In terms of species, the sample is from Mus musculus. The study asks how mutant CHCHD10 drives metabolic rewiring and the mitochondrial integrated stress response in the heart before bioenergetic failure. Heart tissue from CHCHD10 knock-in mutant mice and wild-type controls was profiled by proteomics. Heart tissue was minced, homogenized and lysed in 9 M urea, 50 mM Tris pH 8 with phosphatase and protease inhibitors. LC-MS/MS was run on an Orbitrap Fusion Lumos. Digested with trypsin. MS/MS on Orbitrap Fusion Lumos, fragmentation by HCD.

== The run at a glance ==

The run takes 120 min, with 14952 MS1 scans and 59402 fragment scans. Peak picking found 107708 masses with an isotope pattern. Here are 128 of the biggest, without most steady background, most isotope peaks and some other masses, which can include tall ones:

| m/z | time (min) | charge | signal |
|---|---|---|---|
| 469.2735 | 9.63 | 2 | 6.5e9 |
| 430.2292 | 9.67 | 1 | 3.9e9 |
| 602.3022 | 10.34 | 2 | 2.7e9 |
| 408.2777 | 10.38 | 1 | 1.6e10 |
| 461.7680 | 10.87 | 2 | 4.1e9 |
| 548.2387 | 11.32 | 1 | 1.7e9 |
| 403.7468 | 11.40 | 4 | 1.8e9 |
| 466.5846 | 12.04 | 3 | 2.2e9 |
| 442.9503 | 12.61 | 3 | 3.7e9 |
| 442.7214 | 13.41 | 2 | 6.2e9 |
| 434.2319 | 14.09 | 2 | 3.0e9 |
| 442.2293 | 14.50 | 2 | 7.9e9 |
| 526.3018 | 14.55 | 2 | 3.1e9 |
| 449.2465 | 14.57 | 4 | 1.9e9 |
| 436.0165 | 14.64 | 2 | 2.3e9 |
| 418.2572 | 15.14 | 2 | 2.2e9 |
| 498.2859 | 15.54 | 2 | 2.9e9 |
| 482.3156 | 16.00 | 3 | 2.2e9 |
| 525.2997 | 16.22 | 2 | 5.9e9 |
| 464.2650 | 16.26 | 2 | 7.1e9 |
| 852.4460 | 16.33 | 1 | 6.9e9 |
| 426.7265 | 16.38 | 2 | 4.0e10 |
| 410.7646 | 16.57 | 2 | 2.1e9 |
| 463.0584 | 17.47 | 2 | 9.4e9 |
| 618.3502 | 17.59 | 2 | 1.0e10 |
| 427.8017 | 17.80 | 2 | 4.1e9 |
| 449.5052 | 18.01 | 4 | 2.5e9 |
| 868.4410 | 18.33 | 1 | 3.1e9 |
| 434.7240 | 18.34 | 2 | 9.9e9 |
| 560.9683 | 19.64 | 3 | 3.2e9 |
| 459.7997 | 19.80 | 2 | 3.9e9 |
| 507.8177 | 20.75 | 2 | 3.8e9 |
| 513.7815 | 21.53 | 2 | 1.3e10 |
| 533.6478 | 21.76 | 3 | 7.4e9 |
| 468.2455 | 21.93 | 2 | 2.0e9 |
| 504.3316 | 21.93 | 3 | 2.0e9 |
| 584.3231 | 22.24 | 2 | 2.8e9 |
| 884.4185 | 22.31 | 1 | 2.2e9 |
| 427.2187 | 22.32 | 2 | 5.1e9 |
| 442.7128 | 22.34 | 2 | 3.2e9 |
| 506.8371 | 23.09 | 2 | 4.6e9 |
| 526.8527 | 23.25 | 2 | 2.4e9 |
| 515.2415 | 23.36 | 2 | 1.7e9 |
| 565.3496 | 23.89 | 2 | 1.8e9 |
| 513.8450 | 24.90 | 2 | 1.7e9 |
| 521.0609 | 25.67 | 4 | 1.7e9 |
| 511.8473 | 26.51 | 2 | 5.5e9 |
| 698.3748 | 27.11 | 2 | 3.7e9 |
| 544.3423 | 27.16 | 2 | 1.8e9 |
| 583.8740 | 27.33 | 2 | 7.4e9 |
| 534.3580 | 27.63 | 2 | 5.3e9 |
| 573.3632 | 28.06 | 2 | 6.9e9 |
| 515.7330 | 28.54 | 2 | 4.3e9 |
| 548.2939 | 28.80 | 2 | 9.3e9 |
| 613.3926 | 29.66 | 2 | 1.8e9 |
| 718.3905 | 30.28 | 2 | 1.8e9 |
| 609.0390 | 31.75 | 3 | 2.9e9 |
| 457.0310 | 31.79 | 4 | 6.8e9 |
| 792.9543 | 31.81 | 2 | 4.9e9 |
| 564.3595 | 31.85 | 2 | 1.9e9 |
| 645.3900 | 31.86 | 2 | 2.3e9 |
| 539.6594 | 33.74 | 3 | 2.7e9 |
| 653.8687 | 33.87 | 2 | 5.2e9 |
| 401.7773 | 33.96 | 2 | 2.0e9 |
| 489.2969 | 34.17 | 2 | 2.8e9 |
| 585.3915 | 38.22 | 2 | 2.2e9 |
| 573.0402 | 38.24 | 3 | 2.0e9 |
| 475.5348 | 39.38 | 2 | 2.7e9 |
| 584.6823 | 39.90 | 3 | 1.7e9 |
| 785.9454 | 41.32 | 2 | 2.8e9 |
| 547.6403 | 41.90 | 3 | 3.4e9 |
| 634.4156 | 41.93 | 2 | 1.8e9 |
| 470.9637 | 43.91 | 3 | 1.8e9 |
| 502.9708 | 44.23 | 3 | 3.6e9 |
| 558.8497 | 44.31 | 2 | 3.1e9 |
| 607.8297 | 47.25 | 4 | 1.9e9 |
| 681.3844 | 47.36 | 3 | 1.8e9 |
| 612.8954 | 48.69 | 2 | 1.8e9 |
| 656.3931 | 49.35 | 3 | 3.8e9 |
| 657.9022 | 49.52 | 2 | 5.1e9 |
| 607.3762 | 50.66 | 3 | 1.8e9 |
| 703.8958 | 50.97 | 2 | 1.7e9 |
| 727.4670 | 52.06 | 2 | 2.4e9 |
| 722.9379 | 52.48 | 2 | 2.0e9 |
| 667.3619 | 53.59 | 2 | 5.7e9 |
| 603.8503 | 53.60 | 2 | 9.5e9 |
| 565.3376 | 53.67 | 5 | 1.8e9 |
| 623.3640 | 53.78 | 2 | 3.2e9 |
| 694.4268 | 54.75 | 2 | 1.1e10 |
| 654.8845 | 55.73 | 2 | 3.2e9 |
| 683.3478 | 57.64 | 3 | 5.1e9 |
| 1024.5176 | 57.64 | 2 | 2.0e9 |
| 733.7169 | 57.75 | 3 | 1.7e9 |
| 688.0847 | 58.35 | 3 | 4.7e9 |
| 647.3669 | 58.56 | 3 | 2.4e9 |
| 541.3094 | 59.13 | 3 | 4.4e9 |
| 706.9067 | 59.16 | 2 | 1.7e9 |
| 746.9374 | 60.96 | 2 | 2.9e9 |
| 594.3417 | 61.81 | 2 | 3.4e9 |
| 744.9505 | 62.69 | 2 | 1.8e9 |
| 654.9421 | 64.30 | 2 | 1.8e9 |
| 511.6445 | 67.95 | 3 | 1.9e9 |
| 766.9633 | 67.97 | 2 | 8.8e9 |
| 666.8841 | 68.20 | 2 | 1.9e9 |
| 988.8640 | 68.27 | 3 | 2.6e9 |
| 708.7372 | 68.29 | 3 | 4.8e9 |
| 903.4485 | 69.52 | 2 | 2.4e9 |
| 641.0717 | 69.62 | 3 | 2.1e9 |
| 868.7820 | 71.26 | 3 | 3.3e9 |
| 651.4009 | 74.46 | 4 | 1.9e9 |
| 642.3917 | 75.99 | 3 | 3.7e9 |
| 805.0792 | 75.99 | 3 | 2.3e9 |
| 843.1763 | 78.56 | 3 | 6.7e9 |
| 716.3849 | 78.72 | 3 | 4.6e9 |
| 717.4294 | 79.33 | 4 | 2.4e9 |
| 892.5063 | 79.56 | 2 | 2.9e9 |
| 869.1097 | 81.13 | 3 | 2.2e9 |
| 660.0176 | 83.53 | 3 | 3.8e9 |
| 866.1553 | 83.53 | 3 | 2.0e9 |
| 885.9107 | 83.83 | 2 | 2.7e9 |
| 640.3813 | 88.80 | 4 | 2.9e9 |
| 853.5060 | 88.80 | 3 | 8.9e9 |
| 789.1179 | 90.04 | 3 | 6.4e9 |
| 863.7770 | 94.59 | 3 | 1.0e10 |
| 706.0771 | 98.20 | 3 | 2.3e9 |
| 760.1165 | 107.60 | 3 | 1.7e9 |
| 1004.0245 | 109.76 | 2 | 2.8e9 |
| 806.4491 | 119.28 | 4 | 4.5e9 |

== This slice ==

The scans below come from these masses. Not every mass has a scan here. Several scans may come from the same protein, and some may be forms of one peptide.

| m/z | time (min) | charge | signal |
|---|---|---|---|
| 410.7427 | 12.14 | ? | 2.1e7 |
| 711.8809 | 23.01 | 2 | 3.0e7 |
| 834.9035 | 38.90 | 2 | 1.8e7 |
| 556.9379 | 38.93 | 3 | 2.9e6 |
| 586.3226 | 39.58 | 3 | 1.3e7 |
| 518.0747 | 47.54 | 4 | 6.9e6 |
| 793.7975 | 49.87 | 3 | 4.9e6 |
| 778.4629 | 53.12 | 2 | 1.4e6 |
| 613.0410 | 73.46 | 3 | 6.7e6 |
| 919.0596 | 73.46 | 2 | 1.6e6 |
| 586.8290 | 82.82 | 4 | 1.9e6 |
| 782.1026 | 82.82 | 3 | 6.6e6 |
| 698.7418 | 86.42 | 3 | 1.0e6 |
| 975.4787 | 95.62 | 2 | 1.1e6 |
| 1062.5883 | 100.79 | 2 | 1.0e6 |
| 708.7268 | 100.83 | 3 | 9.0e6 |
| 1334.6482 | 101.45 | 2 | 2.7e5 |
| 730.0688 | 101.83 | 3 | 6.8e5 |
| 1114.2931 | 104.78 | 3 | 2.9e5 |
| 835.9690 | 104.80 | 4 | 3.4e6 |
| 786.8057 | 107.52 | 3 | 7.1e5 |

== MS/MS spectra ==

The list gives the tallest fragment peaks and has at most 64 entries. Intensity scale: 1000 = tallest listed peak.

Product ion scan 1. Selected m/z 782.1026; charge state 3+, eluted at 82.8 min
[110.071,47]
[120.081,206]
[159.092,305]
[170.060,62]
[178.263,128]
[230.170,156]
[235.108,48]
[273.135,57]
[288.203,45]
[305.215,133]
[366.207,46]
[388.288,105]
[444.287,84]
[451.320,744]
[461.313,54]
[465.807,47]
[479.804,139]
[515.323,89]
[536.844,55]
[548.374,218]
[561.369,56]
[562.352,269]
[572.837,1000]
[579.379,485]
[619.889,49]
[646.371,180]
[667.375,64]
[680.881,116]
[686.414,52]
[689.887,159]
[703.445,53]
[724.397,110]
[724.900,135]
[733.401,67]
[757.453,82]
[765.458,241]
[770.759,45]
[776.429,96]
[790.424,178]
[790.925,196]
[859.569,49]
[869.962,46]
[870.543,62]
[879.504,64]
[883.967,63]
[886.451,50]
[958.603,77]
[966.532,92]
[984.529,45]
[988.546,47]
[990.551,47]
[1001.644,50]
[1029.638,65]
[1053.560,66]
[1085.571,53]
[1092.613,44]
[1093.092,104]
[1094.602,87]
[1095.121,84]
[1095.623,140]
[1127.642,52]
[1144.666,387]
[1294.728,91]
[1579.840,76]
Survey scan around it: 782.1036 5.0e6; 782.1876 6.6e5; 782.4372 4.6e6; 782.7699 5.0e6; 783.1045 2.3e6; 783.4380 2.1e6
Fragment ions: b8^2 (572.837), y1 (451.320), y2 (579.379), b8 (1144.666), imm(W) (159.092), y2-NH3 (562.352), y3 (765.458), imm(F) (120.081), b12^2 13C (790.925), b9^2 (646.371), b12^2 (790.424), b10^2 (689.887), b6^2 (479.804), b11-H2O^2 13C (724.900), whole tag (305.215), b10-H2O^2 (680.881), b11-H2O^2 (724.397), precursor-NH3^3 (776.429), y5 (966.532), b7^2 (515.323), b5^2 (444.287), b4-NH3 (757.453), b6 (958.603), b12 (1579.840), b11^2 (733.401), y6 (1053.560), b7 (1029.638), y4 (879.504), b5-NH3 (870.543), y2-H2O (561.369), b1 (461.313), b3 (703.445), b3-NH3 (686.414), b8-NH3 (1127.642), a7 (1001.644), internal FS (235.108)
Best match: [TMTpro]-RLEALAADFSSNWQK[TMTpro]
Conf.: 0.99
Could also be: -
From: SUN domain-containing protein 2 (Sun2, Q8BJS4)

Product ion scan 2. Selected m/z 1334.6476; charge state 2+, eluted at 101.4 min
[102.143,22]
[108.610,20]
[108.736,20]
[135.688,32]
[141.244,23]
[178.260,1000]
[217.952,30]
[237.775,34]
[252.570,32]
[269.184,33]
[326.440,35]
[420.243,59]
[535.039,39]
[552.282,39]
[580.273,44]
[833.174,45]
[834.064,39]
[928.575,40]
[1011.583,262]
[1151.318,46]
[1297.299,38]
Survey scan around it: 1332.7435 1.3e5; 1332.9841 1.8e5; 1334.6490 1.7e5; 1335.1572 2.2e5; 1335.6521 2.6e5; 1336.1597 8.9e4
Fragment ions: y9 (1011.583), b1 (420.243), b2 (580.273), a2 (552.282)
Best match: [TMTpro]-DC[Carbamidomethyl]PVSSYNEWDPLEEVIVGR
Conf.: 0.60
Could also be: -
From: Glycine amidinotransferase, mitochondrial (Gatm, Q9D964), if the peptide is right

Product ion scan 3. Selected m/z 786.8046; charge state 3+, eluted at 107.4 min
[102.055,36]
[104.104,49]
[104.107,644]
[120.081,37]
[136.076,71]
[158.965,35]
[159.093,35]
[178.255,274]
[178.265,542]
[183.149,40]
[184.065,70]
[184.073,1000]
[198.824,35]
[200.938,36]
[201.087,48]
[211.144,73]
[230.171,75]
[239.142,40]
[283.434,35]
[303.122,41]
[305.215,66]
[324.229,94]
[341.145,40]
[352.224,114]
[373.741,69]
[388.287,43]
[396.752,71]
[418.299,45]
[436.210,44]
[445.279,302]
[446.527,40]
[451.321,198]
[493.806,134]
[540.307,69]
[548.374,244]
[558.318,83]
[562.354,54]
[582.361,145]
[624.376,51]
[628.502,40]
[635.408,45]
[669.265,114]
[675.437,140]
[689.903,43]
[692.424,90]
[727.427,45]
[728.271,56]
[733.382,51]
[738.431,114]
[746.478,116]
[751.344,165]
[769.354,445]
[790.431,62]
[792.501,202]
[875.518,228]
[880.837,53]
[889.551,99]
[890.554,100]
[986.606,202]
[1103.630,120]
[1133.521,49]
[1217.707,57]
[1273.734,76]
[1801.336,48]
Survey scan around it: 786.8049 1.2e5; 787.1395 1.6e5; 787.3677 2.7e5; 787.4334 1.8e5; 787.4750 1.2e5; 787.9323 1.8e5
Fragment ions: y5^2 (445.279), b6 (875.518), y4 (792.501), y6 (986.606), y1 (451.321), y2 (582.361), b4 (675.437), y6^2 (493.806), b8 (1103.630), b5 (746.478), y5 13C (890.554), y5 (889.551), b10 (1273.734), y4^2 (396.752), whole tag (305.215), b3 (562.354), b1 (418.299), imm(E) (102.055)
Best match: [TMTpro]-LGSIAEIDLGVPPPIMK[TMTpro]
Conf.: 0.99
Could also be: -
From: Serrate RNA effector molecule homolog (Srrt, Q99MR6)

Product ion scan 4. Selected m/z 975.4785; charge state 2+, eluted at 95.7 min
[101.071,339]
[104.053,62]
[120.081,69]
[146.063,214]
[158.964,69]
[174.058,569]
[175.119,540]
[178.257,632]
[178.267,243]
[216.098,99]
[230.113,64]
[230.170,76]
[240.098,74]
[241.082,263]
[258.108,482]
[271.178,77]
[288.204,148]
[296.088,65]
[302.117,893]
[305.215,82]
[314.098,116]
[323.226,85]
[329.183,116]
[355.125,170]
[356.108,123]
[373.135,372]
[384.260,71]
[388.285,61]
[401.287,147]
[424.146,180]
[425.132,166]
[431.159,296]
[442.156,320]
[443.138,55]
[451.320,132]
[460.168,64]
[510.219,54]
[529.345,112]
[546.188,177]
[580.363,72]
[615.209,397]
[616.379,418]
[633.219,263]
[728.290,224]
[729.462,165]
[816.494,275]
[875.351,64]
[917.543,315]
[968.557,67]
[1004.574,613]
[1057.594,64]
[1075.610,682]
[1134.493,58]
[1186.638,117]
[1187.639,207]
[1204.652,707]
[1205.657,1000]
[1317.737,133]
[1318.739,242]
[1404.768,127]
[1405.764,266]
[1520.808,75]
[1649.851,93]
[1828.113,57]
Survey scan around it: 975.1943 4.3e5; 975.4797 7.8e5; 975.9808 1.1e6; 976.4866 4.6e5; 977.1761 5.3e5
Fragment ions: y11 13C (1205.657), b2 (302.117), y11 (1204.652), y10 (1075.610), y9 (1004.574), b1 (174.058), y1 (175.119), internal QE (258.108), y5 (616.379), b5-H2O (615.209), internal QED (373.135), imm(Q) (101.071), y8 (917.543), b3 (431.159), y7 (816.494), b5 (633.219), b6-H2O (728.290), a1 (146.063), b4 (546.188), internal QED-H2O (355.125), y6 (729.462), y2 (288.204), y3 (401.287), y12 (1317.737), y13 (1404.768), y11-H2O (1186.638), internal ISQ (329.183), y4 (529.345), internal SQ (216.098), y2-NH3 (271.178), internal QE-H2O (240.098), y3-NH3 (384.260), internal QE-CO (230.113), internal QEDS (460.168), y10-H2O (1057.594), b7 (875.351), imm(M) (104.053)
Best match: [Acetyl]-MQEDSIEASTSISQLLR
Conf.: 0.99
Could also be: -
From: Myopalladin (Mypn, Q5DTJ9)

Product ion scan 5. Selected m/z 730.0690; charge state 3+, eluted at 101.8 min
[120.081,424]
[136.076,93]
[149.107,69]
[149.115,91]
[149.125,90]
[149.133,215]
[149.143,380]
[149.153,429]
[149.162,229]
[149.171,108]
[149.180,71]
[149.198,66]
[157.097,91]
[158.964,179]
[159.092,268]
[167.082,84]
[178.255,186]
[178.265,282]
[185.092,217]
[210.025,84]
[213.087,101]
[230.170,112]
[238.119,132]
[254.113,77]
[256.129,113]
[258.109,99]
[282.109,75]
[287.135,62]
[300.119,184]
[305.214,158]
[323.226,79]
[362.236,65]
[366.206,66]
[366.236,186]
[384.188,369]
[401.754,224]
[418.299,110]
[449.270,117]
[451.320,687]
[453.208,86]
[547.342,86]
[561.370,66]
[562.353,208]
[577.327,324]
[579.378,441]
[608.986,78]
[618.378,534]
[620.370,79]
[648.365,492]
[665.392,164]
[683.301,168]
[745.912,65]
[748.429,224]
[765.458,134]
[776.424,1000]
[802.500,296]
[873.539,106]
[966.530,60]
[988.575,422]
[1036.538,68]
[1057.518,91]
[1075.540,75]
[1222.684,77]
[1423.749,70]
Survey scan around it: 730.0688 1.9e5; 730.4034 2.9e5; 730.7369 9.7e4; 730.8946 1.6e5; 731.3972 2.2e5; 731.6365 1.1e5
Compared with scan 1, this peptide measures about 156.10 Da lighter. The peaks in common include that scan's y1, y2, y3 and y5. Shifted by that mass: scan 1's b3 to 547.342 (b2 here), b6 to 802.500 (b5 here), b7 to 873.539 (b6 here), b12 to 1423.749 (b11 here).
Fragment ions: y1 (451.320), b3 (618.378), y2 (579.378), imm(F) (120.081), b5 (802.500), imm(W) (159.092), y3-NH3 (748.429), y2-NH3 (562.353), whole tag (305.214), y3 (765.458), b1 (418.299), b6 (873.539), internal AAD (258.109), b2 (547.342), b11 (1423.749), y6-NH3 (1036.538), y2-H2O (561.370), y5 (966.530)
Best match: [TMTpro]-LEALAADFSSNWQK[TMTpro]
Conf.: 0.99
Could also be: -
From: SUN domain-containing protein 2 (Sun2, Q8BJS4)

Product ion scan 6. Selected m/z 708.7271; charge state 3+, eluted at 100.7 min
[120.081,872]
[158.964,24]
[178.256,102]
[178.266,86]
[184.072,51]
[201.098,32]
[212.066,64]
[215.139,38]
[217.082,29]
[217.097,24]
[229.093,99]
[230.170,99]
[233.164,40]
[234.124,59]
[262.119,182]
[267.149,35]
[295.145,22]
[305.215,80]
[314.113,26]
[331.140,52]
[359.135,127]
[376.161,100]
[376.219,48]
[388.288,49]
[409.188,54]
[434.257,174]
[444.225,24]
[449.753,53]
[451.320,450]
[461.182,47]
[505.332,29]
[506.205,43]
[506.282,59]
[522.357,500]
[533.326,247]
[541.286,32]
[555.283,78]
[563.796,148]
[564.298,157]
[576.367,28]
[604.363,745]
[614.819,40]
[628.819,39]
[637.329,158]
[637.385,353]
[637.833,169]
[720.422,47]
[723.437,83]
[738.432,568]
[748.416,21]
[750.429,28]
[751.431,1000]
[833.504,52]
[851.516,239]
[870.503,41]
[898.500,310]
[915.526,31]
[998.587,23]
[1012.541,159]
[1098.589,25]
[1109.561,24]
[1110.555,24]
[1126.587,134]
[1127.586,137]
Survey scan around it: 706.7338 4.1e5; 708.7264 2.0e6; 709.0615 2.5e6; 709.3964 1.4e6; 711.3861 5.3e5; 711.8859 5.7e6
Fragment ions: b4 (751.431), imm(F) (120.081), b3 (604.363), y4 (738.432), y2 (522.357), y1 (451.320), y3 (637.385), b5 (898.500), b2 (533.326), y5 (851.516), internal FN (262.119), b1 (434.257), b6 (1012.541), b7 13C (1127.586), b7 (1126.587), internal FNN (376.161), internal NN (229.093), a4 (723.437), whole tag (305.215), internal FN-CO (234.124), internal FFN (409.188), y5-H2O (833.504), y4-H2O (720.422), a5 (870.503), internal LT (215.139), internal FF-CO (267.149), internal NN-CO (201.098), a2 (505.332), internal TD (217.082), a3 (576.367), a7 (1098.589), b7-NH3 13C (1110.555), b7-NH3 (1109.561), y6 (998.587), internal FF (295.145)
Best match: [TMTpro]-EVAFFNNFLTDAK[TMTpro]
Conf.: 0.99
Could also be: -
From: Serrate RNA effector molecule homolog (Srrt, Q99MR6)

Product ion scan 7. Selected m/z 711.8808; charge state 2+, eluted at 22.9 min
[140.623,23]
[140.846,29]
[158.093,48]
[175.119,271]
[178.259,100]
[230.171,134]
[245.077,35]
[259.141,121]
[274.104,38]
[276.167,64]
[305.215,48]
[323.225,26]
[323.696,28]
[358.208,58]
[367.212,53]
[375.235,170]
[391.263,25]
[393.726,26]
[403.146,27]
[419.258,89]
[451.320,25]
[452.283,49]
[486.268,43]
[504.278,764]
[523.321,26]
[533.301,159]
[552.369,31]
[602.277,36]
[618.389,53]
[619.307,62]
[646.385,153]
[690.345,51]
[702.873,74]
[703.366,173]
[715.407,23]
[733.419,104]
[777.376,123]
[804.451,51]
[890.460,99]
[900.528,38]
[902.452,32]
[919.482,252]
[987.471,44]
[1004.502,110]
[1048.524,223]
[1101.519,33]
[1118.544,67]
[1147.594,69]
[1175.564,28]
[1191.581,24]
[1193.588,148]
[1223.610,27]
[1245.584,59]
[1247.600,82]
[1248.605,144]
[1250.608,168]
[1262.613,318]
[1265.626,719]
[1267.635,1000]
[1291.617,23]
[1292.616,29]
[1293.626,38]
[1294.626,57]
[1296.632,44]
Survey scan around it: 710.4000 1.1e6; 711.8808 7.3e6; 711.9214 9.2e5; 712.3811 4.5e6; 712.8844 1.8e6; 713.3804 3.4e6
Fragment ions: y4 (504.278), y1 (175.119), b6 (919.482), b7 (1048.524), precursor-NH3^2 (703.366), y3 (375.235), b2 (533.301), b3 (646.385), y7 (777.376), y2-NH3 (259.141), y9 (1004.502), b4 (733.419), y8 (890.460), b1 (419.258), precursor-H2O^2 (702.873), b8 (1147.594), y2 (276.167), y5 (619.307), y3-NH3 (358.208), a3 (618.389), y6 (690.345), b5 (804.451), whole tag (305.215), y1-NH3 (158.093), y9-NH3 (987.471), y4-H2O (486.268), internal SAD (274.104), y5-NH3 (602.277), internal DE (245.077), b6-NH3 (902.452), internal SADE (403.146), a1 (391.263), b4-H2O (715.407)
Best match: [TMTpro]-NNLSADEVTR
Conf.: 0.99
Could also be: -
From: NADH dehydrogenase [ubiquinone] 1 alpha subcomplex subunit 2 (Ndufa2, Q9CQ75)

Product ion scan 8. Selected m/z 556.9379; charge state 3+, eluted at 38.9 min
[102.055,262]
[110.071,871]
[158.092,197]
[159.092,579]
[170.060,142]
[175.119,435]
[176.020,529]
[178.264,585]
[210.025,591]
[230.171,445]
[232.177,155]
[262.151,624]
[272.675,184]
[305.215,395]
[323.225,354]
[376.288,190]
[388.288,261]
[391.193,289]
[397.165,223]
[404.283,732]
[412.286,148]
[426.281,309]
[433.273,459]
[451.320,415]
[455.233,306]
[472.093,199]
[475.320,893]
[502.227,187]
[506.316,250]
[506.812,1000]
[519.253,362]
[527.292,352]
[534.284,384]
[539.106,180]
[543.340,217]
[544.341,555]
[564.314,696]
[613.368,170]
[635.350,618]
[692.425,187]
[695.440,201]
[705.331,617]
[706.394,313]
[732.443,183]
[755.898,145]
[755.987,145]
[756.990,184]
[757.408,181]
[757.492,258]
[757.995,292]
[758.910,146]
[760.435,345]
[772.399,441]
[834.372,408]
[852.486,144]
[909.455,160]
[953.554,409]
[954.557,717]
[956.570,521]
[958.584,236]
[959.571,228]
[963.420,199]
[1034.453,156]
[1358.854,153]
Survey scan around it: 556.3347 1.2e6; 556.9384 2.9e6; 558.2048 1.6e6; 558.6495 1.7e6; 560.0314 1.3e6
Fragment ions: b2 (475.320), b1 (404.283), y2 (262.151), b3 (635.350), y5 (705.331), imm(W) (159.092), y1 (175.119), y6 (834.372), whole tag (305.215), y4 (519.253), b4 (706.394), y3 (391.193), imm(E) (102.055), y7 (963.420), y1-NH3 (158.092), a1 (376.288), y4-NH3 (502.227), y8 (1034.453)
Best match: [TMTpro]-VAC[Carbamidomethyl]AEEWQESR
Conf.: 0.99
Could also be: -
From: TIP41-like protein (Tiprl, Q8BH58)

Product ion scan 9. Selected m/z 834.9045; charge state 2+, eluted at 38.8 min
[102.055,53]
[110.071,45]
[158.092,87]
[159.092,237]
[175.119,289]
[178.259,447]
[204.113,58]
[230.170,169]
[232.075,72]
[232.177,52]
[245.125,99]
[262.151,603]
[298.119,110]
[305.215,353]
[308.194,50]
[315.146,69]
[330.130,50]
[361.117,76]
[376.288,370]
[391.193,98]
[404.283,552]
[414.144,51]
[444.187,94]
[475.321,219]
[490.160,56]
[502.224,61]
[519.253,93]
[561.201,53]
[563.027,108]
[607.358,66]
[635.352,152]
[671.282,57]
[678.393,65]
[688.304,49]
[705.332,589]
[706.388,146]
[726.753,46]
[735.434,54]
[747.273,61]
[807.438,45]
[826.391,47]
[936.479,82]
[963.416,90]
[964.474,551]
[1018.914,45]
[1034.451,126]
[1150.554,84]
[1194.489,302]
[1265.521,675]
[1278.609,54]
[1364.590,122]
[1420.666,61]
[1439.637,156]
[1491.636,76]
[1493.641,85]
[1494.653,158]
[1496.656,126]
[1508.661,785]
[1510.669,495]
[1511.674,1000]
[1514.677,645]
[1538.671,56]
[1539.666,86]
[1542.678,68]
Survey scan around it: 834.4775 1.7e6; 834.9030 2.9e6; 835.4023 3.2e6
Same neutral mass as scan 8, at another charge and at about the same time. Shared peaks include that scan's b4, y1, y2, y3, y4, y5, y7 and y8.
Fragment ions: y10 (1265.521), y2 (262.151), y5 (705.332), b1 (404.283), b6 (964.474), a1 (376.288), whole tag (305.215), y9 (1194.489), y1 (175.119), imm(W) (159.092), b2 (475.321), b3 (635.352), b4 (706.388), y8 (1034.451), y2-NH3 (245.125), y3 (391.193), internal EWQ (444.187), y4 (519.253), y7 (963.416), y1-NH3 (158.092), b7 (1150.554), a6 (936.479), internal C[Carbamidomethyl]AE (361.117), internal AC[Carbamidomethyl] (232.075), internal WQ (315.146), a3 (607.358), a4 (678.393), y4-NH3 (502.224), internal C[Carbamidomethyl]AEE (490.160), b8 (1278.609), imm(E) (102.055), internal AEE (330.130), y5-NH3 (688.304), precursor-NH3^2 (826.391)
Best match: [TMTpro]-VAC[Carbamidomethyl]AEEWQESR
Conf.: 0.99
Could also be: -
From: TIP41-like protein (Tiprl, Q8BH58)

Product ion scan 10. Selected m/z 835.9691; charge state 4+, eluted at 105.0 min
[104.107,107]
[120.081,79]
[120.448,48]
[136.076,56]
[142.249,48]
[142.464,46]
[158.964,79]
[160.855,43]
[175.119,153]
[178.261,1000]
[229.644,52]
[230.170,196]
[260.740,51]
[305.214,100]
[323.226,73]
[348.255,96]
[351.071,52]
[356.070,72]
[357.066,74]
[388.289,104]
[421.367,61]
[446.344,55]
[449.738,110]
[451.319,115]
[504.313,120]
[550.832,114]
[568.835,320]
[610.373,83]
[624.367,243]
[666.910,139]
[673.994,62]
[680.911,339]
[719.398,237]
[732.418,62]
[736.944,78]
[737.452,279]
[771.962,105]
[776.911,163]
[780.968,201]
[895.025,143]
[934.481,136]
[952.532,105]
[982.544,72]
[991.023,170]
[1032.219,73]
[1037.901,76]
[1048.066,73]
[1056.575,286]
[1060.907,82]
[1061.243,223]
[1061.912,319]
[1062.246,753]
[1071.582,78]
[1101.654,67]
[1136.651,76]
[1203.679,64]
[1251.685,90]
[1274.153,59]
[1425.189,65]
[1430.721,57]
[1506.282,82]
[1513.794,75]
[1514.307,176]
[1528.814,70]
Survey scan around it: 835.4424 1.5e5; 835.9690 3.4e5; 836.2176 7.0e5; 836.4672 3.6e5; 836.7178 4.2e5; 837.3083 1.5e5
Fragment ions: b6^2 (680.911), y7^2 (568.835), b7^2 (737.452), b5^2 (624.367), y10^2 (719.398), b8^2 (780.968), y15^2 (991.023), y11^2 (776.911), y1 (175.119), b10^2 (895.025), y14^2 (934.481), y6^2 (504.313), b4^2 (550.832), b8-H2O^2 (771.962), b11^2 (952.532), whole tag (305.214), y8 (1251.685), imm(F) (120.081), y7 (1136.651), b17-NH3^2 (1274.153)
Best match: [TMTpro]-SFK[TMTpro]EFLLSLDDSVDETEAVK[TMTpro]R
Conf.: 0.99
Could also be: -
From: Serrate RNA effector molecule homolog (Srrt, Q99MR6)

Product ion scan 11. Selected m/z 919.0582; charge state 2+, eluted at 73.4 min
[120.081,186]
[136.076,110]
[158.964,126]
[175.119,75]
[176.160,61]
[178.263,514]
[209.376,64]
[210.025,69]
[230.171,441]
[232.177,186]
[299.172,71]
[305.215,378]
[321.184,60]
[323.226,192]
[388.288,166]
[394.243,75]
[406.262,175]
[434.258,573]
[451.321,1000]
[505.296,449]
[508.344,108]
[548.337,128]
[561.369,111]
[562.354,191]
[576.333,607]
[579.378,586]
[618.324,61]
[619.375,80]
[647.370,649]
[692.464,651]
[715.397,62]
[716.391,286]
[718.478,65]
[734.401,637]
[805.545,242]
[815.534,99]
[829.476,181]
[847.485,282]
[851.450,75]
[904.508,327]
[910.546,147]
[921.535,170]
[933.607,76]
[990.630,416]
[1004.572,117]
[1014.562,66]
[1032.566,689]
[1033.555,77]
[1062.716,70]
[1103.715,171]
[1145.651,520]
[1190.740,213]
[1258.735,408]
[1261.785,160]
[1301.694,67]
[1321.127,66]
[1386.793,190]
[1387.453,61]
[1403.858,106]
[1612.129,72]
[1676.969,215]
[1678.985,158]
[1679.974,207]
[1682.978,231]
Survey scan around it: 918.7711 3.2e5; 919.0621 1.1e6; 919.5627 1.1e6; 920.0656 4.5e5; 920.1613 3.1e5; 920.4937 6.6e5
Fragment ions: y1 (451.321), b8 (1032.566), y3 (692.464), b4 (647.370), b5 (734.401), b3 (576.333), y2 (579.378), b1 (434.258), b9 (1145.651), b2 (505.296), y6 (990.630), b10 (1258.735), whole tag (305.215), b7 (904.508), b5-H2O (716.391), b6 (847.485), y4 (805.545), y8 (1190.740), y2-NH3 (562.354), b11 (1386.793), b6-H2O (829.476), a1 (406.262), y7 (1103.715), y9 (1261.785), precursor-NH3^2 (910.546), a3 (548.337), a8 (1004.572), y2-H2O (561.369), y11 (1403.858), a4 (619.375), y5 (933.607), internal LGQ (299.172), b8-H2O (1014.562)
Best match: [TMTpro]-EAAASLGQILQK[TMTpro]
Conf.: 0.99
Could also be: -
From: SUN domain-containing protein 2 (Sun2, Q8BJS4)

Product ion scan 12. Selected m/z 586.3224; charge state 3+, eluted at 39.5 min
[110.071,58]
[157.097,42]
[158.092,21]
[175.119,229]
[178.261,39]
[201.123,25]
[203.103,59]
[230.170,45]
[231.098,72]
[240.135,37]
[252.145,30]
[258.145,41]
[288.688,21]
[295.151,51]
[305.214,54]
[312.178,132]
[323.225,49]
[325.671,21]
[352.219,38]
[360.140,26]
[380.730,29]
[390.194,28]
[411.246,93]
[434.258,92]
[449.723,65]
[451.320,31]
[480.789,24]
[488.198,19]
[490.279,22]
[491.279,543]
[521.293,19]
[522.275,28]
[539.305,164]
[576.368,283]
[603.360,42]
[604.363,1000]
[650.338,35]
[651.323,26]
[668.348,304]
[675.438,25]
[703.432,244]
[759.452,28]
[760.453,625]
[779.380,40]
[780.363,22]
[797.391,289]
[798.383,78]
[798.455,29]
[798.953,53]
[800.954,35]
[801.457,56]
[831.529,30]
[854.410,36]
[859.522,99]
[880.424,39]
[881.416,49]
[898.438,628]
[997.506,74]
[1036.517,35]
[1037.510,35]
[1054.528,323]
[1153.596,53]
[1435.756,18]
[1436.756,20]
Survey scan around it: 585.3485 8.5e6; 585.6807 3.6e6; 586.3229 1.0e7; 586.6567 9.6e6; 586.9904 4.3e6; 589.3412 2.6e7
Fragment ions: b3 (604.363), y7 (898.438), b5 (760.453), b2 (491.279), y9 (1054.528), y5 (668.348), y6 (797.391), a3 (576.368), b4 (703.432), y1 (175.119), y4 (539.305), y2 (312.178), b6 (859.522), y3 (411.246), b1 (434.258), y8 (997.506), internal TE (231.098), y7^2 (449.723), internal TE-CO (203.103), imm(H) (110.071), whole tag (305.214), y10 (1153.596), y2-NH3 (295.151), y7-NH3 (881.416), internal VG (157.097), internal GVT (258.145), y6-H2O (779.380), y7-H2O (880.424), internal GVT-H2O (240.135), y5-H2O (650.338), y9-NH3 (1037.510), y9-H2O (1036.517), a6 (831.529), y4-NH3 (522.275), y6-H2O^2 (390.194), y5-NH3 (651.323), internal TEE (360.140), internal VT (201.123), a4 (675.438), y6-NH3 (780.363), y1-NH3 (158.092), y5-H2O^2 (325.671), internal TEEQ (488.198), y4-H2O (521.293)
Best match: [TMTpro]-EGIVGVTEEQVHR
Conf.: 0.99
Could also be: -
From: SUN domain-containing protein 2 (Sun2, Q8BJS4)

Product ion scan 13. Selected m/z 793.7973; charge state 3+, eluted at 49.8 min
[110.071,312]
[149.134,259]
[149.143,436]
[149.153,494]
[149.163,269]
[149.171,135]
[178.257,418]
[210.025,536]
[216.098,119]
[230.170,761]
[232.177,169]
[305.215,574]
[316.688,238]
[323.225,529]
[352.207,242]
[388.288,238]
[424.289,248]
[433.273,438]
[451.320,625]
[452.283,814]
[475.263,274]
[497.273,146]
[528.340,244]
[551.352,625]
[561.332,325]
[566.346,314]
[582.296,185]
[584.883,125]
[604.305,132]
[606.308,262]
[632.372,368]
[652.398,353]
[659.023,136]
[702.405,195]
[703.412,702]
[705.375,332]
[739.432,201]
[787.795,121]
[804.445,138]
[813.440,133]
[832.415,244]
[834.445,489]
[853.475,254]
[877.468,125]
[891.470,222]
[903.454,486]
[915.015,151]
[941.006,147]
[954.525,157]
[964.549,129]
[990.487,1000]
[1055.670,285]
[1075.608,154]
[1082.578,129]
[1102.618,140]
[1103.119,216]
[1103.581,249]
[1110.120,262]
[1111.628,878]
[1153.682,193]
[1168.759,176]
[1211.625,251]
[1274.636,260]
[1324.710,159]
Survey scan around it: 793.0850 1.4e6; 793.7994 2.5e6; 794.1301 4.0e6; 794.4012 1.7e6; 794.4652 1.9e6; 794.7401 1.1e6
Fragment ions: b1 (452.283), b2 (551.352), y1 (451.320), whole tag (305.215), b3 (652.398), y2 (566.346), y4 (1055.670), b5 (853.475), b8 (1211.625), a1 (424.289), y4^2 (528.340), b4 (739.432), y5 (1168.759), b9 (1324.710), b6 (954.525), y11^2 (915.015), y12^2 (964.549), b7 (1082.578), y5^2 (584.883), precursor-H2O^3 (787.795)
Best match: [TMTpro]-FVTSNTQELGK[TMTpro]DK[TMTpro]
Conf.: 0.99
Could also be: -
From: Serrate RNA effector molecule homolog (Srrt, Q99MR6)
Likely interfering peptide: [TMTpro]-QQAAMGSQGNLSAEVEQATR, 3+, precursor 794.07. Ions: y4 (475.263), b2 (561.332), y5 (604.305), b3 (632.372), y7 (832.415), b5 (834.445), b6 (891.470), y8 (903.454), y9 (990.487), y12 (1274.636)

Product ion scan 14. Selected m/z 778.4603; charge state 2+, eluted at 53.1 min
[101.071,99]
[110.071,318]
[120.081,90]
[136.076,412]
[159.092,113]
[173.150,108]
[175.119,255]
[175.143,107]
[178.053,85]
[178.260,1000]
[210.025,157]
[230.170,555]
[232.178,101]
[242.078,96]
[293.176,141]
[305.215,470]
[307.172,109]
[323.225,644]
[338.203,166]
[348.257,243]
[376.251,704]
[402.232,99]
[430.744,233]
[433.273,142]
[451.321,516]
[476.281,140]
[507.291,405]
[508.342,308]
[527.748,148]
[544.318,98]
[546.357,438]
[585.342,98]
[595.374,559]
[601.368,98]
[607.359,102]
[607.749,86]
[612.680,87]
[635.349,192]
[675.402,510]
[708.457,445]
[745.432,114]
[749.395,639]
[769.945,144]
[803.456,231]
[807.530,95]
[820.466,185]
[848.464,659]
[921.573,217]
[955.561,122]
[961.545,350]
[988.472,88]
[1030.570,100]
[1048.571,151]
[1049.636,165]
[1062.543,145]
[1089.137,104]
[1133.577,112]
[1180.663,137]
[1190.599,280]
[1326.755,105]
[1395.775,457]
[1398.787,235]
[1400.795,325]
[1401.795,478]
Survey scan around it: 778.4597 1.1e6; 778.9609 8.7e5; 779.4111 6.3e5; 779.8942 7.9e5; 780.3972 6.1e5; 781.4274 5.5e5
Fragment ions: b1 (376.251), b5 (848.464), b4 (749.395), y3 (595.374), y1 (451.321), whole tag (305.215), y4 (708.457), b2 (507.291), b6 (961.545), y2 (508.342), a1 (348.257), y6 (921.573), b3 (635.349), a5 (820.466), y7 (1049.636), b7 (1048.571), precursor-NH3^2 (769.945), y8 (1180.663), a3 (607.359), b7-H2O (1030.570), imm(Q) (101.071), y5 (807.530)
Best match: [TMTpro]-AMQNVLSGK[TMTpro]
Conf.: 0.99
Could also be: -
From: NADH dehydrogenase [ubiquinone] 1 alpha subcomplex subunit 2 (Ndufa2, Q9CQ75)

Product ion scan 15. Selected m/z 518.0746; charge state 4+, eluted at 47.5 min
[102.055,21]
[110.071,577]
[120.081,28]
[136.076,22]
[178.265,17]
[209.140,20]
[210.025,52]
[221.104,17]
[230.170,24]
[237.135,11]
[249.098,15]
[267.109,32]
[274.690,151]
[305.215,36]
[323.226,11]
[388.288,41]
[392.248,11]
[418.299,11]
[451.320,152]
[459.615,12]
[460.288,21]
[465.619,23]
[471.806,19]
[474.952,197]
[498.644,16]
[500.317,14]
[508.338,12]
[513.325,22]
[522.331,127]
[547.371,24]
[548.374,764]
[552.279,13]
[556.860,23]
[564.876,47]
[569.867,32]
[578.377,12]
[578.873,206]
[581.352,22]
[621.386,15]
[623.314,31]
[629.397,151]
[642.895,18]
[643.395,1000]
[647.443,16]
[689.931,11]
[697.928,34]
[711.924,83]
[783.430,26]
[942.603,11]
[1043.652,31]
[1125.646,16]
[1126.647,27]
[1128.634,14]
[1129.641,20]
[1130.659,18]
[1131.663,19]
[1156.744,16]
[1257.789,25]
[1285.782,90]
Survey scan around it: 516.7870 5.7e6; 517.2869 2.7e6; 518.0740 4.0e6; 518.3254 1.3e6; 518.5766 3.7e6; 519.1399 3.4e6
Fragment ions: b9^2 (643.395), y2 (548.374), imm(H) (110.071), b8^2 (578.873), b10^3 (474.952), y1 (451.320), y2^2 (274.690), b7^2 (522.331), b9 (1285.782), b10^2 (711.924), whole tag (305.215), internal EH (267.109), b8-H2O^2 (569.867), b7 (1043.652), a9 (1257.789), b7-H2O^2 (513.325), imm(E) (102.055), internal HV-CO (209.140), b6^2 (471.806), y3 (647.443), b8 (1156.744), internal EH-H2O (249.098), b6 (942.603), internal HV (237.135), b1 (418.299)
Best match: [TMTpro]-IRPTAVTLEHVPK[TMTpro]
Conf.: 0.99
Could also be: -
From: SUN domain-containing protein 2 (Sun2, Q8BJS4)

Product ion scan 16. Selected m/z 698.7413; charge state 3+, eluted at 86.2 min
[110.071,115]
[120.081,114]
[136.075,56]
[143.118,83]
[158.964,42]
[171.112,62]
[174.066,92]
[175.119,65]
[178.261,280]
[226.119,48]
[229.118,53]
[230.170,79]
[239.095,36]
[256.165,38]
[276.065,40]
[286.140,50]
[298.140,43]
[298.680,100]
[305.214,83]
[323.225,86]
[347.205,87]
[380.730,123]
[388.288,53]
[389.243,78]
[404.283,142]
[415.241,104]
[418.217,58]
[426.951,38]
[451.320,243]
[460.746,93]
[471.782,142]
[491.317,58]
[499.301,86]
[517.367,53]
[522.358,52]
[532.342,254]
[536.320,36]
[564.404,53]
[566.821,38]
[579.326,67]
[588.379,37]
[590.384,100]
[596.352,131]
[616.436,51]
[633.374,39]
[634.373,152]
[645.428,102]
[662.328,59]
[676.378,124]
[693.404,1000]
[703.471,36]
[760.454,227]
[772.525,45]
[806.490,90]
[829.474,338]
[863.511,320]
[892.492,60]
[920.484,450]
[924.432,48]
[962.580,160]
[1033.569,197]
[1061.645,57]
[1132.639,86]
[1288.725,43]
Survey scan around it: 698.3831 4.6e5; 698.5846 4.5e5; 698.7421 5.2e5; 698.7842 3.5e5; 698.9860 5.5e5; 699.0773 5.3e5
Fragment ions: y6 (693.404), b5 (920.484), y8 (863.511), b2 (532.342), b4 (760.454), b6 (1033.569), y9 (962.580), b1 (404.283), y5 (596.352), y6-NH3 (676.378), b3 (645.428), y5^2 (298.680), y7 (806.490), y6^2 (347.205), b7 (1132.639), y4 (499.301), internal GI-CO (143.118), whole tag (305.214), y5-NH3 (579.326), y1 (175.119), internal GI (171.112), a5 (892.492), y10 (1061.645), internal LD (229.118), internal PQ (226.119), b9 (1288.725), internal DC[Carbamidomethyl] (276.065), internal VVG (256.165)
Best match: [TMTpro]-VQLDC[Carbamidomethyl]IVVGIPPPQVR
Conf.: 0.99
Could also be: -
From: Myopalladin (Mypn, Q5DTJ9)

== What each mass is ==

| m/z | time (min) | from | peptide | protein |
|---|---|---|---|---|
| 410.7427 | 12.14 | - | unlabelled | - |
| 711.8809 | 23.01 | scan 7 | [TMTpro]-NNLSADEVTR | Ndufa2 |
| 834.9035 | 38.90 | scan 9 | [TMTpro]-VAC[Carbamidomethyl]AEEWQESR | Tiprl |
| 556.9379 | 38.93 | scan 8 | [TMTpro]-VAC[Carbamidomethyl]AEEWQESR | Tiprl |
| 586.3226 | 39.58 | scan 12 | [TMTpro]-EGIVGVTEEQVHR | Sun2 |
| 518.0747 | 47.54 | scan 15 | [TMTpro]-IRPTAVTLEHVPK[TMTpro] | Sun2 |
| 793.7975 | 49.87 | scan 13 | [TMTpro]-FVTSNTQELGK[TMTpro]DK[TMTpro] | Srrt |
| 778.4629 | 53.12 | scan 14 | [TMTpro]-AMQNVLSGK[TMTpro] | Ndufa2 |
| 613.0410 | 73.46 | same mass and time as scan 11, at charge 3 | [TMTpro]-EAAASLGQILQK[TMTpro] | Sun2 |
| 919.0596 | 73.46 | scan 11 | [TMTpro]-EAAASLGQILQK[TMTpro] | Sun2 |
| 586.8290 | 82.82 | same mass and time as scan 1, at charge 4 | [TMTpro]-RLEALAADFSSNWQK[TMTpro] | Sun2 |
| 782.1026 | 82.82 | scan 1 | [TMTpro]-RLEALAADFSSNWQK[TMTpro] | Sun2 |
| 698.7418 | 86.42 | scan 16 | [TMTpro]-VQLDC[Carbamidomethyl]IVVGIPPPQVR | Mypn |
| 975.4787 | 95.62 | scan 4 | [Acetyl]-MQEDSIEASTSISQLLR | Mypn |
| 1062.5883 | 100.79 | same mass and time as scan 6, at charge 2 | [TMTpro]-EVAFFNNFLTDAK[TMTpro] | Srrt |
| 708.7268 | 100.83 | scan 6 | [TMTpro]-EVAFFNNFLTDAK[TMTpro] | Srrt |
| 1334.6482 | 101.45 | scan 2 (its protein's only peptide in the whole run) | [TMTpro]-DC[Carbamidomethyl]PVSSYNEWDPLEEVIVGR (uncertain) | Gatm, if the peptide is right (rests on one peptide) |
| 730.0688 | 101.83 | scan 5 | [TMTpro]-LEALAADFSSNWQK[TMTpro] | Sun2 |
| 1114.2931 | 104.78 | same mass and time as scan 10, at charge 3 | [TMTpro]-SFK[TMTpro]EFLLSLDDSVDETEAVK[TMTpro]R | Srrt |
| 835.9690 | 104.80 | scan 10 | [TMTpro]-SFK[TMTpro]EFLLSLDDSVDETEAVK[TMTpro]R | Srrt |
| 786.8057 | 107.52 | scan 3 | [TMTpro]-LGSIAEIDLGVPPPIMK[TMTpro] | Srrt |

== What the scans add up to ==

- Scans 1, 5, 11, 12 and 15: 5 peptides of SUN domain-containing protein 2 (Sun2, Q8BJS4). These scans cover residues 300-314, 520-544 and 633-645 of its 731 residues.
- Scans 3, 6, 10 and 13: 4 peptides of Serrate RNA effector molecule homolog (Srrt, Q99MR6). These scans cover residues 134-171, 699-711 and 745-757 of its 875 residues.
- Scans 4 and 16: 2 peptides of Myopalladin (Mypn, Q5DTJ9). These scans cover residues 1-17 and 284-299 of its 1315 residues.
- Scans 7 and 14: 2 peptides of NADH dehydrogenase [ubiquinone] 1 alpha subcomplex subunit 2 (Ndufa2, Q9CQ75). These scans cover residues 80-98 of its 99 residues.